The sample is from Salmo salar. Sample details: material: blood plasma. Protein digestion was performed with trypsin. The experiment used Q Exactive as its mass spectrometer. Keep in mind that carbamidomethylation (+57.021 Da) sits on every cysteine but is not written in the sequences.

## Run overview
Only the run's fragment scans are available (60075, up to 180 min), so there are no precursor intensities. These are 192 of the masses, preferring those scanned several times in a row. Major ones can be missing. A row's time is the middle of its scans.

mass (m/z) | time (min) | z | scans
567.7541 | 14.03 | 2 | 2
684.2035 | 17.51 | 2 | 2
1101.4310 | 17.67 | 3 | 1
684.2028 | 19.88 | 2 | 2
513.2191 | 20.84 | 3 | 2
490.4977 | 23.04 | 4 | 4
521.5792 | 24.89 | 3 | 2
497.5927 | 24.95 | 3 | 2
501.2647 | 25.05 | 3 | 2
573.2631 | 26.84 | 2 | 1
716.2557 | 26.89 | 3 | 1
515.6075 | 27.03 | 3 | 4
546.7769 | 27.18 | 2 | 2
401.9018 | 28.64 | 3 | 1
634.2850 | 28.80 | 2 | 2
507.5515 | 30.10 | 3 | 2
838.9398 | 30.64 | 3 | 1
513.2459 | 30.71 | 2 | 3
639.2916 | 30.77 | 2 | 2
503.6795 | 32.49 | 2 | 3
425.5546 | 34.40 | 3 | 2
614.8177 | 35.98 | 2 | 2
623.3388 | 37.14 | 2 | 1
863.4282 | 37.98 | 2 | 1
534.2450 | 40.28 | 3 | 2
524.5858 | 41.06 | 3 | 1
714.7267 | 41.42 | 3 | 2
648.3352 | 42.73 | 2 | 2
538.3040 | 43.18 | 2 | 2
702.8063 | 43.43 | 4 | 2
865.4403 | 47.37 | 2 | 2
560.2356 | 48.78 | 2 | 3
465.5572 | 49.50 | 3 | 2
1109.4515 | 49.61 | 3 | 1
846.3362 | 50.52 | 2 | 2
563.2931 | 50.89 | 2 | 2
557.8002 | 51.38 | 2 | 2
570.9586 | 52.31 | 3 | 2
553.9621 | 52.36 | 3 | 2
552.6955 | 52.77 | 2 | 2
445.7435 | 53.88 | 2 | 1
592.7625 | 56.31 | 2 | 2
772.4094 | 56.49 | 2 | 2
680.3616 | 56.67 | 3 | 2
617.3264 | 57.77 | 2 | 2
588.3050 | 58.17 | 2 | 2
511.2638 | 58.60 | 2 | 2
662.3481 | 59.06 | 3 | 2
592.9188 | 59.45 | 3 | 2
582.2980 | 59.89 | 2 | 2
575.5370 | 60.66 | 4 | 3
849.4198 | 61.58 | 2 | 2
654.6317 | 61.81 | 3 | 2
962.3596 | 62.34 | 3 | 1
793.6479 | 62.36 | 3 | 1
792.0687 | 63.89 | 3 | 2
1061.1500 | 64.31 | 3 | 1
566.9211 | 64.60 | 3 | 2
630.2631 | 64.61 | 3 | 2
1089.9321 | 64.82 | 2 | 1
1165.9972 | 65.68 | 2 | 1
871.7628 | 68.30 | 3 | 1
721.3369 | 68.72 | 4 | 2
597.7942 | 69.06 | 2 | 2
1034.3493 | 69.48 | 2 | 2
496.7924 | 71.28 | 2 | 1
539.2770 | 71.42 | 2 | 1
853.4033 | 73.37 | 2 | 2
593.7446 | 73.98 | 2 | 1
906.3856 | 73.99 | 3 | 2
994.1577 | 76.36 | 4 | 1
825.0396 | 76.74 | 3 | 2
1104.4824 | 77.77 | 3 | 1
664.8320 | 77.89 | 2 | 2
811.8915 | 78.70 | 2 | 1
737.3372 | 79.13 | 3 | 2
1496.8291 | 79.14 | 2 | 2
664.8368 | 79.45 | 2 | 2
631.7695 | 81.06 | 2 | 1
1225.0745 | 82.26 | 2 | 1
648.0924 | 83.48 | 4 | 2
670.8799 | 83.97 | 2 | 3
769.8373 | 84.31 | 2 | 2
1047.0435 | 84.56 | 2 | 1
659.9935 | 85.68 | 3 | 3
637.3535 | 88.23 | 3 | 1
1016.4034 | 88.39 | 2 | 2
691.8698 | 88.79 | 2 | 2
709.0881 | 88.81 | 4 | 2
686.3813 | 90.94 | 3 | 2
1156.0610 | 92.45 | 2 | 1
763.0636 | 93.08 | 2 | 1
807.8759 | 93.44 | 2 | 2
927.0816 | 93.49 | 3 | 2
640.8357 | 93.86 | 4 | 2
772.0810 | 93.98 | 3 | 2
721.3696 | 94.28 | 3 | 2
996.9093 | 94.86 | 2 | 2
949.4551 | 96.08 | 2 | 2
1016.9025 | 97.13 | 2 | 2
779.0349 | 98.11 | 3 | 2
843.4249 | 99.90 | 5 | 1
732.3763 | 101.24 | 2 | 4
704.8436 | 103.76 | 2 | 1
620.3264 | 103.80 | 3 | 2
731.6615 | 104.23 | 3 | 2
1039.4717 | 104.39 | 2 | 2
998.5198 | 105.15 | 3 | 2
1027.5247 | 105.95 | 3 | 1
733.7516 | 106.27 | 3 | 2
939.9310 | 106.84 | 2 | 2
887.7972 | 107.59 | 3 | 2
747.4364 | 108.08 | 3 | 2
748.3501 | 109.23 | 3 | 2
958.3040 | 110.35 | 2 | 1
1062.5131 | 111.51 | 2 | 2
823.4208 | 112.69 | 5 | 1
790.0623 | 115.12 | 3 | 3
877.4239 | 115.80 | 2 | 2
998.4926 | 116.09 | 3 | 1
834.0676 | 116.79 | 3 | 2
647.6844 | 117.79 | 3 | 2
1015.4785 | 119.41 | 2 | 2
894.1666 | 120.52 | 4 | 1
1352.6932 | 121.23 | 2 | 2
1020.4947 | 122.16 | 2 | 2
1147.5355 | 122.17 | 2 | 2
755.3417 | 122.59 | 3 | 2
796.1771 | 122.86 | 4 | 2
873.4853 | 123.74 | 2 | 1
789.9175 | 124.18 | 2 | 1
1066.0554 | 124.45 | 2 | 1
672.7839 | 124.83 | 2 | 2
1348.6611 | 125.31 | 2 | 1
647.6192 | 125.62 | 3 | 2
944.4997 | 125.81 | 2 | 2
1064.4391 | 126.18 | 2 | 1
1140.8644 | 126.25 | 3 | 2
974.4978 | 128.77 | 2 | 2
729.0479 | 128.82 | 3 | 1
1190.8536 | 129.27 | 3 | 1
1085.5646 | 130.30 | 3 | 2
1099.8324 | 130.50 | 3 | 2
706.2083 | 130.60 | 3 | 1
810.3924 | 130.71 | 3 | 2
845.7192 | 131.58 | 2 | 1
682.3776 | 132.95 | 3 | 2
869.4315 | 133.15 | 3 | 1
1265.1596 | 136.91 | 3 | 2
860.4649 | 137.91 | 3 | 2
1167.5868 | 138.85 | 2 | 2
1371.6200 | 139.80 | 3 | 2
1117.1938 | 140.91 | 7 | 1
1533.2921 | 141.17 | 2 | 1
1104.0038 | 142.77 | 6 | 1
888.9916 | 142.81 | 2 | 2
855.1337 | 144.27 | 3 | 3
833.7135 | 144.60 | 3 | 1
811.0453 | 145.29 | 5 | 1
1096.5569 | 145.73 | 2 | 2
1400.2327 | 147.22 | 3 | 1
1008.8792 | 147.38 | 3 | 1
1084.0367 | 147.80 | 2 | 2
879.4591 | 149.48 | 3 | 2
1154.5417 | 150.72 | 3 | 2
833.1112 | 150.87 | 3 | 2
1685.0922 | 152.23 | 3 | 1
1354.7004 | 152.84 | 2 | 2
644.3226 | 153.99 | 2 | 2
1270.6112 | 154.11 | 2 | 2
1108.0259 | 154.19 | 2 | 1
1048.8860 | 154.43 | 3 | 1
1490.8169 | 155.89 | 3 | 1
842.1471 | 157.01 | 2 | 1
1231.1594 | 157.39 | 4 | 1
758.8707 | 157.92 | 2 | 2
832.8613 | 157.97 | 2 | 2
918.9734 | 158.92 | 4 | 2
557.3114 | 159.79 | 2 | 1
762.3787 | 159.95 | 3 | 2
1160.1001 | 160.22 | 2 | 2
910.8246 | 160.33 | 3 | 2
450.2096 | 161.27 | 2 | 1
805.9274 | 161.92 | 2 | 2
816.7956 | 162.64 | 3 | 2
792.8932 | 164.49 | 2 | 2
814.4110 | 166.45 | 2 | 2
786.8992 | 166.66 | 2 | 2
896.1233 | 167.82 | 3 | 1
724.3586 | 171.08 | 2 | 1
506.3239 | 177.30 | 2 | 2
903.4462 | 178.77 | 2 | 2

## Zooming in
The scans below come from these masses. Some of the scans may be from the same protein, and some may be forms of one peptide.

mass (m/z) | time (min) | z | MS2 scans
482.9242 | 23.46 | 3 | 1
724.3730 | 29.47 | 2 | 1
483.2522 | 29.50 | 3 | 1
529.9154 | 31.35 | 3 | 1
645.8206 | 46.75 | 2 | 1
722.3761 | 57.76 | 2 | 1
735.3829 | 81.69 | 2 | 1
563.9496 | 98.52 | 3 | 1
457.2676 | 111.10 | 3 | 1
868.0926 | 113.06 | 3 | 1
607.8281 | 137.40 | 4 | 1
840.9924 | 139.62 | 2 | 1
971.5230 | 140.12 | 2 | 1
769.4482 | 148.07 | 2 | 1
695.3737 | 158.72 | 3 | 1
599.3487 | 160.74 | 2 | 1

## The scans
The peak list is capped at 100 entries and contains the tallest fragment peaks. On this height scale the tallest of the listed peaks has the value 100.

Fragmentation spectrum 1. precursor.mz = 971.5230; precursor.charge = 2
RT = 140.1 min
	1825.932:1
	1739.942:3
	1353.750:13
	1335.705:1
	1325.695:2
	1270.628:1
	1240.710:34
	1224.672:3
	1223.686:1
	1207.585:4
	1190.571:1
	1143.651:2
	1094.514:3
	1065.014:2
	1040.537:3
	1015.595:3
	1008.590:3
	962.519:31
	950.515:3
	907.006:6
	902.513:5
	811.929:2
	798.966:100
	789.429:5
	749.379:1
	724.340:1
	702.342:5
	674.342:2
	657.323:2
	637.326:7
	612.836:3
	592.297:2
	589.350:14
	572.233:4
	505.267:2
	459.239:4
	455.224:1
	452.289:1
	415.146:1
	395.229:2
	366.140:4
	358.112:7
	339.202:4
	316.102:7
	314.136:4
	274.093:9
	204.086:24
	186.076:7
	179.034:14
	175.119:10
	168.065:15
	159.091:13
Candidate sequences: {"ETDSRIPQLIAEIMGLR": 0.99}
Labelled peaks:
mz,ion
175.119,y1
339.202,int(IPQ)
415.146,b4-18
452.289,int(IPQL)
455.224,b8-18^2
459.239,y4-17
572.233,b5-17
589.350,y5
612.836,b11^2
702.342,b6
789.429,y7
798.966,y14^2
902.513,y8
907.006,y16^2
962.519,precursor-18^2
1015.595,y9
1040.537,b9
1143.651,y10
1223.686,y11-17
1240.710,y11

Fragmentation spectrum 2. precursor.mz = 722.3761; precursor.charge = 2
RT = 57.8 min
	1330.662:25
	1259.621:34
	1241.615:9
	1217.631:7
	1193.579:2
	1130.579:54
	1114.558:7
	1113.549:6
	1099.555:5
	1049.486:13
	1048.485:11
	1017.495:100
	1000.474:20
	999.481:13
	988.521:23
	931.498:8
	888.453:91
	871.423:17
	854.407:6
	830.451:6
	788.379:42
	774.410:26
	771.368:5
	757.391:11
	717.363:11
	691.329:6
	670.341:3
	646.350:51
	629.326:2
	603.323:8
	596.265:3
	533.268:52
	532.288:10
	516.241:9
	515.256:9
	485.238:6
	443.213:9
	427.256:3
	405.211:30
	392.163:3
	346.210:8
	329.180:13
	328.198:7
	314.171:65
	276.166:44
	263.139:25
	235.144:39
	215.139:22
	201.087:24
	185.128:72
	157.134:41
Candidate sequences: {"IAELENQLQETR": 0.99}
Labelled peaks:
mz,ion
157.134,a2
185.128,b2
201.087,int(AE)
276.166,y2
314.171,b3
405.211,y3
427.256,b4
443.213,int(AELE)
485.238,int(LENQ)
515.256,y4-18
516.241,y4-17
533.268,y4
629.326,y5-17
646.350,y5
670.341,b6
757.391,y6-17
774.410,y6
871.423,y7-17
888.453,y7
999.481,y8-18
1000.474,y8-17
1017.495,y8
1113.549,y9-17
1114.558,y9-17+i
1130.579,y9
1241.615,y10-18
1259.621,y10
1330.662,y11

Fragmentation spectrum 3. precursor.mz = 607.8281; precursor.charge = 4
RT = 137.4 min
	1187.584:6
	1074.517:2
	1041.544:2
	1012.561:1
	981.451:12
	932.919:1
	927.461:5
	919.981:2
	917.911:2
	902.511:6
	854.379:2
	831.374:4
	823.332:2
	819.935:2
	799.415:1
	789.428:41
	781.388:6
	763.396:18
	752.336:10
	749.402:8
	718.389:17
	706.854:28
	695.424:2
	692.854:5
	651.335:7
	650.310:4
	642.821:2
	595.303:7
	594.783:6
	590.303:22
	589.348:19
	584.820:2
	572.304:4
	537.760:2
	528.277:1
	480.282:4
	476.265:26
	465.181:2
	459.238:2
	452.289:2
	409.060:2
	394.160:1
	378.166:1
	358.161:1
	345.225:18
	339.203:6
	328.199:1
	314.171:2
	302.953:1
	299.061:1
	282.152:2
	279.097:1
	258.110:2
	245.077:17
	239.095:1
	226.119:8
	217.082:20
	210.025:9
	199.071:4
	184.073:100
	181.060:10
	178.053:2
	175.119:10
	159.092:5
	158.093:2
Candidate sequences: {"DELKETDSRIPQLIAEIMGLR via the M+1 peak": 0.99}
Labelled peaks:
mz,ion
158.093,y1-17
175.119,y1
217.082,a2
226.119,int(PQ)
245.077,b2
314.171,int(IAE)
328.199,y3-17
339.203,int(IPQ)
345.225,y3
358.161,b3
452.289,int(IPQL)
459.238,y4-17
476.265,y4
537.760,b9^2
589.348,y5
642.821,b11^2
706.854,b12^2
718.389,y6
763.396,b13^2
789.428,y7
819.935,b14^2
831.374,b7
902.511,y8
919.981,b16^2
1074.517,b9
1187.584,b10

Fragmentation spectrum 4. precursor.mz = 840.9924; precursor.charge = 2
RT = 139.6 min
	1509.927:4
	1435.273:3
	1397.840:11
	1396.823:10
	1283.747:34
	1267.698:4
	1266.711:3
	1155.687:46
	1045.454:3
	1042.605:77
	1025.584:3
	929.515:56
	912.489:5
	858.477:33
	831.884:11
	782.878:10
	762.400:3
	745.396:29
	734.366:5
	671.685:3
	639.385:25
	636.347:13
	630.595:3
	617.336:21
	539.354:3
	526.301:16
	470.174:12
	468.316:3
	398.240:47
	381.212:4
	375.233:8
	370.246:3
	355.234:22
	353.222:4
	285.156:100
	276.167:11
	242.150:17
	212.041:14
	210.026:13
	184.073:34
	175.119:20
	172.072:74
Candidate sequences: {"(+43.01)-QILQIIALQNQVTR": 0.90}
Labelled peaks:
mz,ion
172.072,b1
175.119,y1
242.150,int(LQ)
276.167,y2
285.156,b2
355.234,int(ILQ)
370.246,a3
375.233,y3
381.212,b3-17
398.240,b3
468.316,int(ILQI)
526.301,b4
617.336,y5
639.385,b5
745.396,y6
858.477,y7
912.489,y8-17
929.515,y8
1025.584,y9-17
1042.605,y9
1155.687,y10
1266.711,y11-17
1283.747,y11
1396.823,y12
1509.927,y13

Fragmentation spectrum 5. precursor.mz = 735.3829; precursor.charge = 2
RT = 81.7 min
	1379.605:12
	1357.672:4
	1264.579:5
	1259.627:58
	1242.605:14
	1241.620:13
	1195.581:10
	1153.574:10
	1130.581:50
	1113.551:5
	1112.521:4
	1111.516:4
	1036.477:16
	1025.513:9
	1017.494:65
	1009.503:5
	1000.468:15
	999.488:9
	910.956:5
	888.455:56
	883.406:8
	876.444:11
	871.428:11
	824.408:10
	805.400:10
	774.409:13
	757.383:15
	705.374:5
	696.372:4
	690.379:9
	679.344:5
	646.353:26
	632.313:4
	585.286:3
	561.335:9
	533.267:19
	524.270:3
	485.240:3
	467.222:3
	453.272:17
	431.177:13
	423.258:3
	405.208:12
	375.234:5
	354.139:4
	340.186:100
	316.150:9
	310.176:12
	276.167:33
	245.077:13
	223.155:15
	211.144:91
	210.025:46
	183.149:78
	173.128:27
Against scan 2, this peptide measures about 26.01 Da heavier. Shared peaks include scan 2's y3, y4, y5, y6, y7, y8, y9 and y10. Moved by the same mass: that scan's b2 to 211.144, b3 to 340.186, b4 to 453.272.
Candidate sequences: {"(+26.02)-IAELENQLQETR": 0.85, "other": 0.15}
Labelled peaks:
mz,ion
183.149,a2
211.144,b2
276.167,y2
340.186,b3
405.208,y3
453.272,b4
533.267,y4
646.353,y5
757.383,y6-17
774.409,y6
824.408,b7
871.428,y7-17
888.455,y7
999.488,y8-18
1000.468,y8-17
1017.494,y8
1113.551,y9-17
1130.581,y9
1241.620,y10-18
1242.605,y10-17
1259.627,y10

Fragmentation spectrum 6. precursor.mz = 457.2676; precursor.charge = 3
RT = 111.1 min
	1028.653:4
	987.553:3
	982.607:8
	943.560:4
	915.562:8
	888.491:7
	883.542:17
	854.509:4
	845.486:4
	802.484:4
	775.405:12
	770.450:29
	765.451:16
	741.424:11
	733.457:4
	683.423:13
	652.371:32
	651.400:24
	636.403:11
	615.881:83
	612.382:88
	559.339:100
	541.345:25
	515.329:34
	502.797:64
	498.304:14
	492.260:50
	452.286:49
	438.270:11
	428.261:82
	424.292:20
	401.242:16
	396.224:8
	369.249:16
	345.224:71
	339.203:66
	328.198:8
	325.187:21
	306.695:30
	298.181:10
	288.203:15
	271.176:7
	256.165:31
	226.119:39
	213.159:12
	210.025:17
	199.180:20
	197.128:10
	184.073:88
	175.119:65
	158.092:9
Candidate sequences: {"IPQLIAEIM(+15.99)GLR": 0.99}
Labelled peaks:
mz,ion
158.092,y1-17
175.119,y1
271.176,y2-17
288.203,y2
328.198,y3-17
339.203,b3
345.224,y3
424.292,a4
428.261,y4-64
452.286,b4
492.260,y4
541.345,y5-64
636.403,b6
652.371,int(PQLIAE)
741.424,y7-64
765.451,b7
854.509,y8-64

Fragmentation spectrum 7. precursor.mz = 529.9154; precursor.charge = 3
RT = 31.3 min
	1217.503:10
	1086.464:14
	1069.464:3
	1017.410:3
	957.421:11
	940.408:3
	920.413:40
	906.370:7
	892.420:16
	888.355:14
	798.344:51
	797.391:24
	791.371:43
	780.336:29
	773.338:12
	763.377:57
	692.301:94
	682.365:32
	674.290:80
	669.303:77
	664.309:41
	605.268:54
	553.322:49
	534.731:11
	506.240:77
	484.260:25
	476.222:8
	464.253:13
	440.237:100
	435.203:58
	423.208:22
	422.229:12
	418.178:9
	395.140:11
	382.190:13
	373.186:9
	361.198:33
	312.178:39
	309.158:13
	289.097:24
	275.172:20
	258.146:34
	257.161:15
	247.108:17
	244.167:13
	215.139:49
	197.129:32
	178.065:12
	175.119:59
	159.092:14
Candidate sequences: {"EIKMECDEIQHR": 0.99}
Labelled peaks:
mz,ion
175.119,y1
215.139,a2
312.178,y2
422.229,y3-18
423.208,y3-17
440.237,y3
484.260,b4-18
534.731,y8-18^2
553.322,y4
682.365,y5
773.338,b6-18
797.391,y6
888.355,b7-18
906.370,b7
957.421,y7
1017.410,b8-18
1086.464,y8
1217.503,y9

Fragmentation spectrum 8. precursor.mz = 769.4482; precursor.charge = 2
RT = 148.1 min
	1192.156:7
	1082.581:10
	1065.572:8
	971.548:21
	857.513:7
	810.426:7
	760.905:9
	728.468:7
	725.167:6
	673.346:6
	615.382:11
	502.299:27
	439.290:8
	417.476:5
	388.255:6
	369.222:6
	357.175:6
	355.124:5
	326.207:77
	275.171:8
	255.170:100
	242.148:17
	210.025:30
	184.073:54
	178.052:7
Candidate sequences: {"(+27.99)-IIAIQNEILNLQK": 0.90}
Labelled peaks:
mz,ion
242.148,int(IQ)
255.170,b2
275.171,y2
326.207,b3
357.175,int(NEI)
388.255,y3
439.290,b4
502.299,y4
615.382,y5
728.468,y6
810.426,b7
857.513,y7
971.548,y8
1082.581,y9-17

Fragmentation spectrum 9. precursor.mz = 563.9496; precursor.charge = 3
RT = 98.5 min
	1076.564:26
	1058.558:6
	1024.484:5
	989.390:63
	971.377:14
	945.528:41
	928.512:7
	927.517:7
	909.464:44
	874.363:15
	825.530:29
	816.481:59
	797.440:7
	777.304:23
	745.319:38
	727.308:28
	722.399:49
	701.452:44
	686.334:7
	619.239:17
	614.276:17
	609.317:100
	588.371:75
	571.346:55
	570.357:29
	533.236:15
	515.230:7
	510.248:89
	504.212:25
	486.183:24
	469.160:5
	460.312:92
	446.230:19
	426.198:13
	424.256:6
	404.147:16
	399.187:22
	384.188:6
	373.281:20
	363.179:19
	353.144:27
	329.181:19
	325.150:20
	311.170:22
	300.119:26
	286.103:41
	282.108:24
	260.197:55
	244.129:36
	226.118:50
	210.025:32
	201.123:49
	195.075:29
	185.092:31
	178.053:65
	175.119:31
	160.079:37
Candidate sequences: {"(-17.03)-QTSADKMEDLQSLLK": 0.99}
Labelled peaks:
mz,ion
185.092,a2
195.075,b2-18
201.123,int(SL)
244.129,int(DK)
260.197,y2
282.108,b3-18
300.119,b3
311.170,int(LQS-18)
329.181,int(LQS)
353.144,b4-18
373.281,y3
460.312,y4
469.160,b5-17
486.183,b5
504.212,int(DKME)
570.357,y5-18
571.346,y5-17
588.371,y5
614.276,b6
701.452,y6
727.308,b7-18
745.319,b7
816.481,y7
874.363,b8
927.517,y8-18
945.528,y8
971.377,b9-18
989.390,b9
1058.558,y9-18
1076.564,y9

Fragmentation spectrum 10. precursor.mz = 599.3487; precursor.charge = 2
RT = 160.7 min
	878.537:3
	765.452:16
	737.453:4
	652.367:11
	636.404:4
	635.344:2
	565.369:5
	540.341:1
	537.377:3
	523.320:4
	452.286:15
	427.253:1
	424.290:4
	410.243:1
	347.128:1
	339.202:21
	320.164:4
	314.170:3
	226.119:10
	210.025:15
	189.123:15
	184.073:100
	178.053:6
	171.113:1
Compared with scan 6, this peptide measures about 172.10 Da lighter. Shared peaks include scan 6's b3, b4, b6 and b7. Shifted by that mass: that scan's y4 to 320.164 (y3 here).
Candidate sequences: {"IPQLIAEIMGL": 0.99}
Labelled peaks:
mz,ion
171.113,y2-18
189.123,y2
314.170,int(IAE)
320.164,y3
339.202,b3
424.290,a4
427.253,int(LIAE)
452.286,b4
523.320,int(PQLIA)
537.377,a5
565.369,b5
636.404,b6
652.367,int(PQLIAE)
737.453,a7
765.452,b7
878.537,b8

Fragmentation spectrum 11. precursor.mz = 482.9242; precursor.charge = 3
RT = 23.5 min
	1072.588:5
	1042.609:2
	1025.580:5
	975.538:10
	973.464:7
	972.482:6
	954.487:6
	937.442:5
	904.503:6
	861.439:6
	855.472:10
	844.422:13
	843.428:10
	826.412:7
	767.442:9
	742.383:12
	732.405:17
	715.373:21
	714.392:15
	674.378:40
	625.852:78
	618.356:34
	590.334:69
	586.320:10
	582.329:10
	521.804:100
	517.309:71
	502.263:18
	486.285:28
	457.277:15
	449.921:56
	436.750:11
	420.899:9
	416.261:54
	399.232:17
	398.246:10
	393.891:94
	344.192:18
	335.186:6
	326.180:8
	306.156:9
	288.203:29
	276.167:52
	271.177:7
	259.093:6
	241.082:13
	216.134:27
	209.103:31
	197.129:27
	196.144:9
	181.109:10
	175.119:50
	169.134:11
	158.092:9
Candidate sequences: {"SKQLEENTTQLR": 0.99}
Labelled peaks:
mz,ion
158.092,y1-17
175.119,y1
216.134,b2
271.177,y2-17
288.203,y2
326.180,b3-18
344.192,b3
399.232,y3-17
416.261,y3
457.277,b4
517.309,y4
586.320,b5
618.356,y5
714.392,y6-18
732.405,y6
843.428,y7-18
844.422,y7-17
861.439,y7
972.482,y8-18
973.464,y8-17

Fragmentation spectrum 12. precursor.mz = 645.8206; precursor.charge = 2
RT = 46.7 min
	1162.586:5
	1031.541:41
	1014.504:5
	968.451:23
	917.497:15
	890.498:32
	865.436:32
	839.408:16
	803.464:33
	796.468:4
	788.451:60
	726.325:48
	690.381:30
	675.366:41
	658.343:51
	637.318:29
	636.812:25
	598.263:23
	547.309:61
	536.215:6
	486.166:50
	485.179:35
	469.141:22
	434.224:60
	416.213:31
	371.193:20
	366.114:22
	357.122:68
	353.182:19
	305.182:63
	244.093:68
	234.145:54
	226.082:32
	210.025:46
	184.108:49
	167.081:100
Candidate sequences: {"QMNEIQIEASK": 0.99}
Labelled peaks:
mz,ion
226.082,int(NE-18)
234.145,y2
244.093,int(NE)
305.182,y3
353.182,int(EIQ-18)
357.122,b3-17
371.193,int(EIQ)
416.213,y4-18
434.224,y4
485.179,b4-18
486.166,b4-17
547.309,y5
598.263,b5-18
636.812,precursor-18^2
637.318,precursor-17^2
658.343,y6-17
675.366,y6
726.325,b6-18
788.451,y7
839.408,b7-18
917.497,y8
968.451,b8-18
1014.504,y9-17
1031.541,y9
1162.586,y10

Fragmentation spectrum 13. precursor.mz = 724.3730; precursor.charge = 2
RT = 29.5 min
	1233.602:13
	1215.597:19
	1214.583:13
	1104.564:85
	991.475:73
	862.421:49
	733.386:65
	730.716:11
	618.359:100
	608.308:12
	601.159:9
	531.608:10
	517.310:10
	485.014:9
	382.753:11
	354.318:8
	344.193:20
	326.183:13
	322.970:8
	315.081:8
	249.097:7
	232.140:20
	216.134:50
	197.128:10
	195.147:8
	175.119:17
Relative to scan 11, this peptide measures about 0.98 Da heavier. Shared peaks include scan 11's b2, b3, y1, y4 and y5. Shifted by that mass: scan 11's y6 to 733.386, y7 to 862.421.
Candidate sequences: {"SKQLEEN(+0.98)TTQLR": 0.99}
Labelled peaks:
mz,ion
175.119,y1
216.134,b2
326.183,b3-18
344.193,b3
517.310,y4
618.359,y5
733.386,y6
862.421,y7
991.475,y8
1104.564,y9
1215.597,y10-17

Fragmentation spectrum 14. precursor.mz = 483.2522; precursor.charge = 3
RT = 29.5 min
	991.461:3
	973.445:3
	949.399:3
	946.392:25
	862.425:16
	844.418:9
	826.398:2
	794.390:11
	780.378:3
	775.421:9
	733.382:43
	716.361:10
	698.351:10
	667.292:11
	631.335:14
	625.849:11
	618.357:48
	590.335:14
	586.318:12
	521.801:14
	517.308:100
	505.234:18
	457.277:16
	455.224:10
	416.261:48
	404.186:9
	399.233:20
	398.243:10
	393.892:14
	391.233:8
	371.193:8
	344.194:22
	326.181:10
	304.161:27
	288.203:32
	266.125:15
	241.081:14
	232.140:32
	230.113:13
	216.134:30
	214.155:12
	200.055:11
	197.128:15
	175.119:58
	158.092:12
The same neutral mass as scan 13, in a different charge state and at about the same time. Shared peaks include scan 13's b2, b3, y1, y4, y5, y6, y7 and y8.
Candidate sequences: {"SKQLEEN(+0.98)TTQLR": 0.99}
Labelled peaks:
mz,ion
158.092,y1-17
175.119,y1
216.134,b2
230.113,int(TQ)
288.203,y2
326.181,b3-18
344.194,b3
371.193,int(QLE)
399.233,y3-17
416.261,y3
457.277,b4
517.308,y4
586.318,b5
618.357,y5
716.361,y6-17
733.382,y6
844.418,y7-18
862.425,y7
991.461,y8

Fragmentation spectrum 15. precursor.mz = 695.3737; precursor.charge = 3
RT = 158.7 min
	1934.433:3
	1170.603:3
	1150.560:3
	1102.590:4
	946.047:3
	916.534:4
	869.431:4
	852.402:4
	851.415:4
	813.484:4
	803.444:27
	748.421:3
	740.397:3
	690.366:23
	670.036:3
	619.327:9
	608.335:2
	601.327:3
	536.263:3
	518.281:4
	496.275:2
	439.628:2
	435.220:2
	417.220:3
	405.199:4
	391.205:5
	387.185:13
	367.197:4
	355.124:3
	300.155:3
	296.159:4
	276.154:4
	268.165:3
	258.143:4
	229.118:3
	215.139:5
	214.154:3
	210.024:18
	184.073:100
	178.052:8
Candidate sequences: {"QIAALENELDALIATIEEK": 0.99}
Labelled peaks:
mz,ion
214.154,a2
215.139,int(TI)
229.118,int(LD)
258.143,y2-18
276.154,y2
296.159,b3-17
300.155,int(LDA)
367.197,b4-17
387.185,y3-18
405.199,y3
518.281,y4
601.327,y5-18
608.335,y11^2
619.327,y5
690.366,y6
740.397,b7
803.444,y7
851.415,b8-18
852.402,b8-17
869.431,b8
916.534,y8
1102.590,y10
1150.560,b11-18

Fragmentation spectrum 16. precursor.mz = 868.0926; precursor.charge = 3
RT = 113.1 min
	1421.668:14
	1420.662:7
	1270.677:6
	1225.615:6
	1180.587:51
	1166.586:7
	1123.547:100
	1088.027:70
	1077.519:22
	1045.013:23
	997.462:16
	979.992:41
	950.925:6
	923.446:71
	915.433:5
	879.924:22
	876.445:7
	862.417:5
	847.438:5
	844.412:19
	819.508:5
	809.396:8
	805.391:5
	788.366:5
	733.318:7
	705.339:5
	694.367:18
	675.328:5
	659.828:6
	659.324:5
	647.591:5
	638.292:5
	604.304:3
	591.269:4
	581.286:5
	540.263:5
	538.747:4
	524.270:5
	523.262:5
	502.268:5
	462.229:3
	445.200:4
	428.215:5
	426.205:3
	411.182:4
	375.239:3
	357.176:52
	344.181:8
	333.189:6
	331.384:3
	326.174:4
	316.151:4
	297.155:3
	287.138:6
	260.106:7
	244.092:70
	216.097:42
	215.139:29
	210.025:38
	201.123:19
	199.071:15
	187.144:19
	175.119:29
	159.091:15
Candidate sequences: {"NEIASEISALQEQLEAREEESAR": 0.99}
Labelled peaks:
mz,ion
175.119,y1
201.123,int(IS)
216.097,a2
244.092,b2
287.138,y5-18^2
333.189,y3
357.176,b3
411.182,b4-17
428.215,b4
445.200,y4-17
462.229,y4
538.747,y9^2
591.269,y5
659.324,y11^2
659.828,y11^2+i
844.412,b8
862.417,precursor-17^3
879.924,y15^2
915.433,b9
923.446,y16^2
979.992,y17^2
1088.027,y19^2
1123.547,y20^2

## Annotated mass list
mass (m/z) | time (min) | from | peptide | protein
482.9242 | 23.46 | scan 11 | SKQLEENTTQLR | Leucine-rich repeat-containing protein DDB_G0290503 isoform X1 (A0ABM3CUI0)
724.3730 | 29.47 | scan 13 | SKQLEEN(+0.98)TTQLR | Leucine-rich repeat-containing protein DDB_G0290503 isoform X1 (A0ABM3CUI0)
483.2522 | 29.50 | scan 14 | SKQLEEN(+0.98)TTQLR | Leucine-rich repeat-containing protein DDB_G0290503 isoform X1 (A0ABM3CUI0)
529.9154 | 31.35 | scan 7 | EIKMECDEIQHR | Leucine-rich repeat-containing protein DDB_G0290503 isoform X1 (A0ABM3CUI0)
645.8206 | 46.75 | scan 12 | QMNEIQIEASK | Leucine-rich repeat-containing protein DDB_G0290503 isoform X1 (A0ABM3CUI0)
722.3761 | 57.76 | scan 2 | IAELENQLQETR | Leucine-rich repeat-containing protein DDB_G0290503 isoform X1 (A0ABM3CUI0)
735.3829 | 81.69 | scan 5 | (+26.02)-IAELENQLQETR | Leucine-rich repeat-containing protein DDB_G0290503 isoform X1 (A0ABM3CUI0)
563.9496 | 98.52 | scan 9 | (-17.03)-QTSADKMEDLQSLLK | Leucine-rich repeat-containing protein DDB_G0290503 isoform X1 (A0ABM3CUI0)
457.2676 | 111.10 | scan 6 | IPQLIAEIM(+15.99)GLR | Leucine-rich repeat-containing protein DDB_G0290503 isoform X1 (A0ABM3CUI0)
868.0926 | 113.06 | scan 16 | NEIASEISALQEQLEAREEESAR | Leucine-rich repeat-containing protein DDB_G0290503 isoform X1 (A0ABM3CUI0)
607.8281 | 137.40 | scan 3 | DELKETDSRIPQLIAEIMGLR via the M+1 peak | Leucine-rich repeat-containing protein DDB_G0290503 isoform X1 (A0ABM3CUI0)
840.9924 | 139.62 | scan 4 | (+43.01)-QILQIIALQNQVTR | Leucine-rich repeat-containing protein DDB_G0290503 isoform X1 (A0ABM3CUI0)
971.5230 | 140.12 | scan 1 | ETDSRIPQLIAEIMGLR | Leucine-rich repeat-containing protein DDB_G0290503 isoform X1 (A0ABM3CUI0)
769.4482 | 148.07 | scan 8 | (+27.99)-IIAIQNEILNLQK | Leucine-rich repeat-containing protein DDB_G0290503 isoform X1 (A0ABM3CUI0)
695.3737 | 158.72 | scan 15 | QIAALENELDALIATIEEK | Leucine-rich repeat-containing protein DDB_G0290503 isoform X1 (A0ABM3CUI0)
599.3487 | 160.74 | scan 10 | IPQLIAEIMGL | Leucine-rich repeat-containing protein DDB_G0290503 isoform X1 (A0ABM3CUI0)

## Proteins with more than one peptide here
- Scans 1, 2, 3, 4, 5, 6, 7, 8, 9, 10, 11, 12, 13, 14, 15 and 16: 13 peptides of Leucine-rich repeat-containing protein DDB_G0290503 isoform X1 (LOC106569441, A0ABM3CUI0). These scans cover residues 861-873, 883-901, 908-921, 937-948, 956-976, 991-1005, 1008-1019, 1038-1048, 1051-1073 and 2050-2061 of its 2322 residues.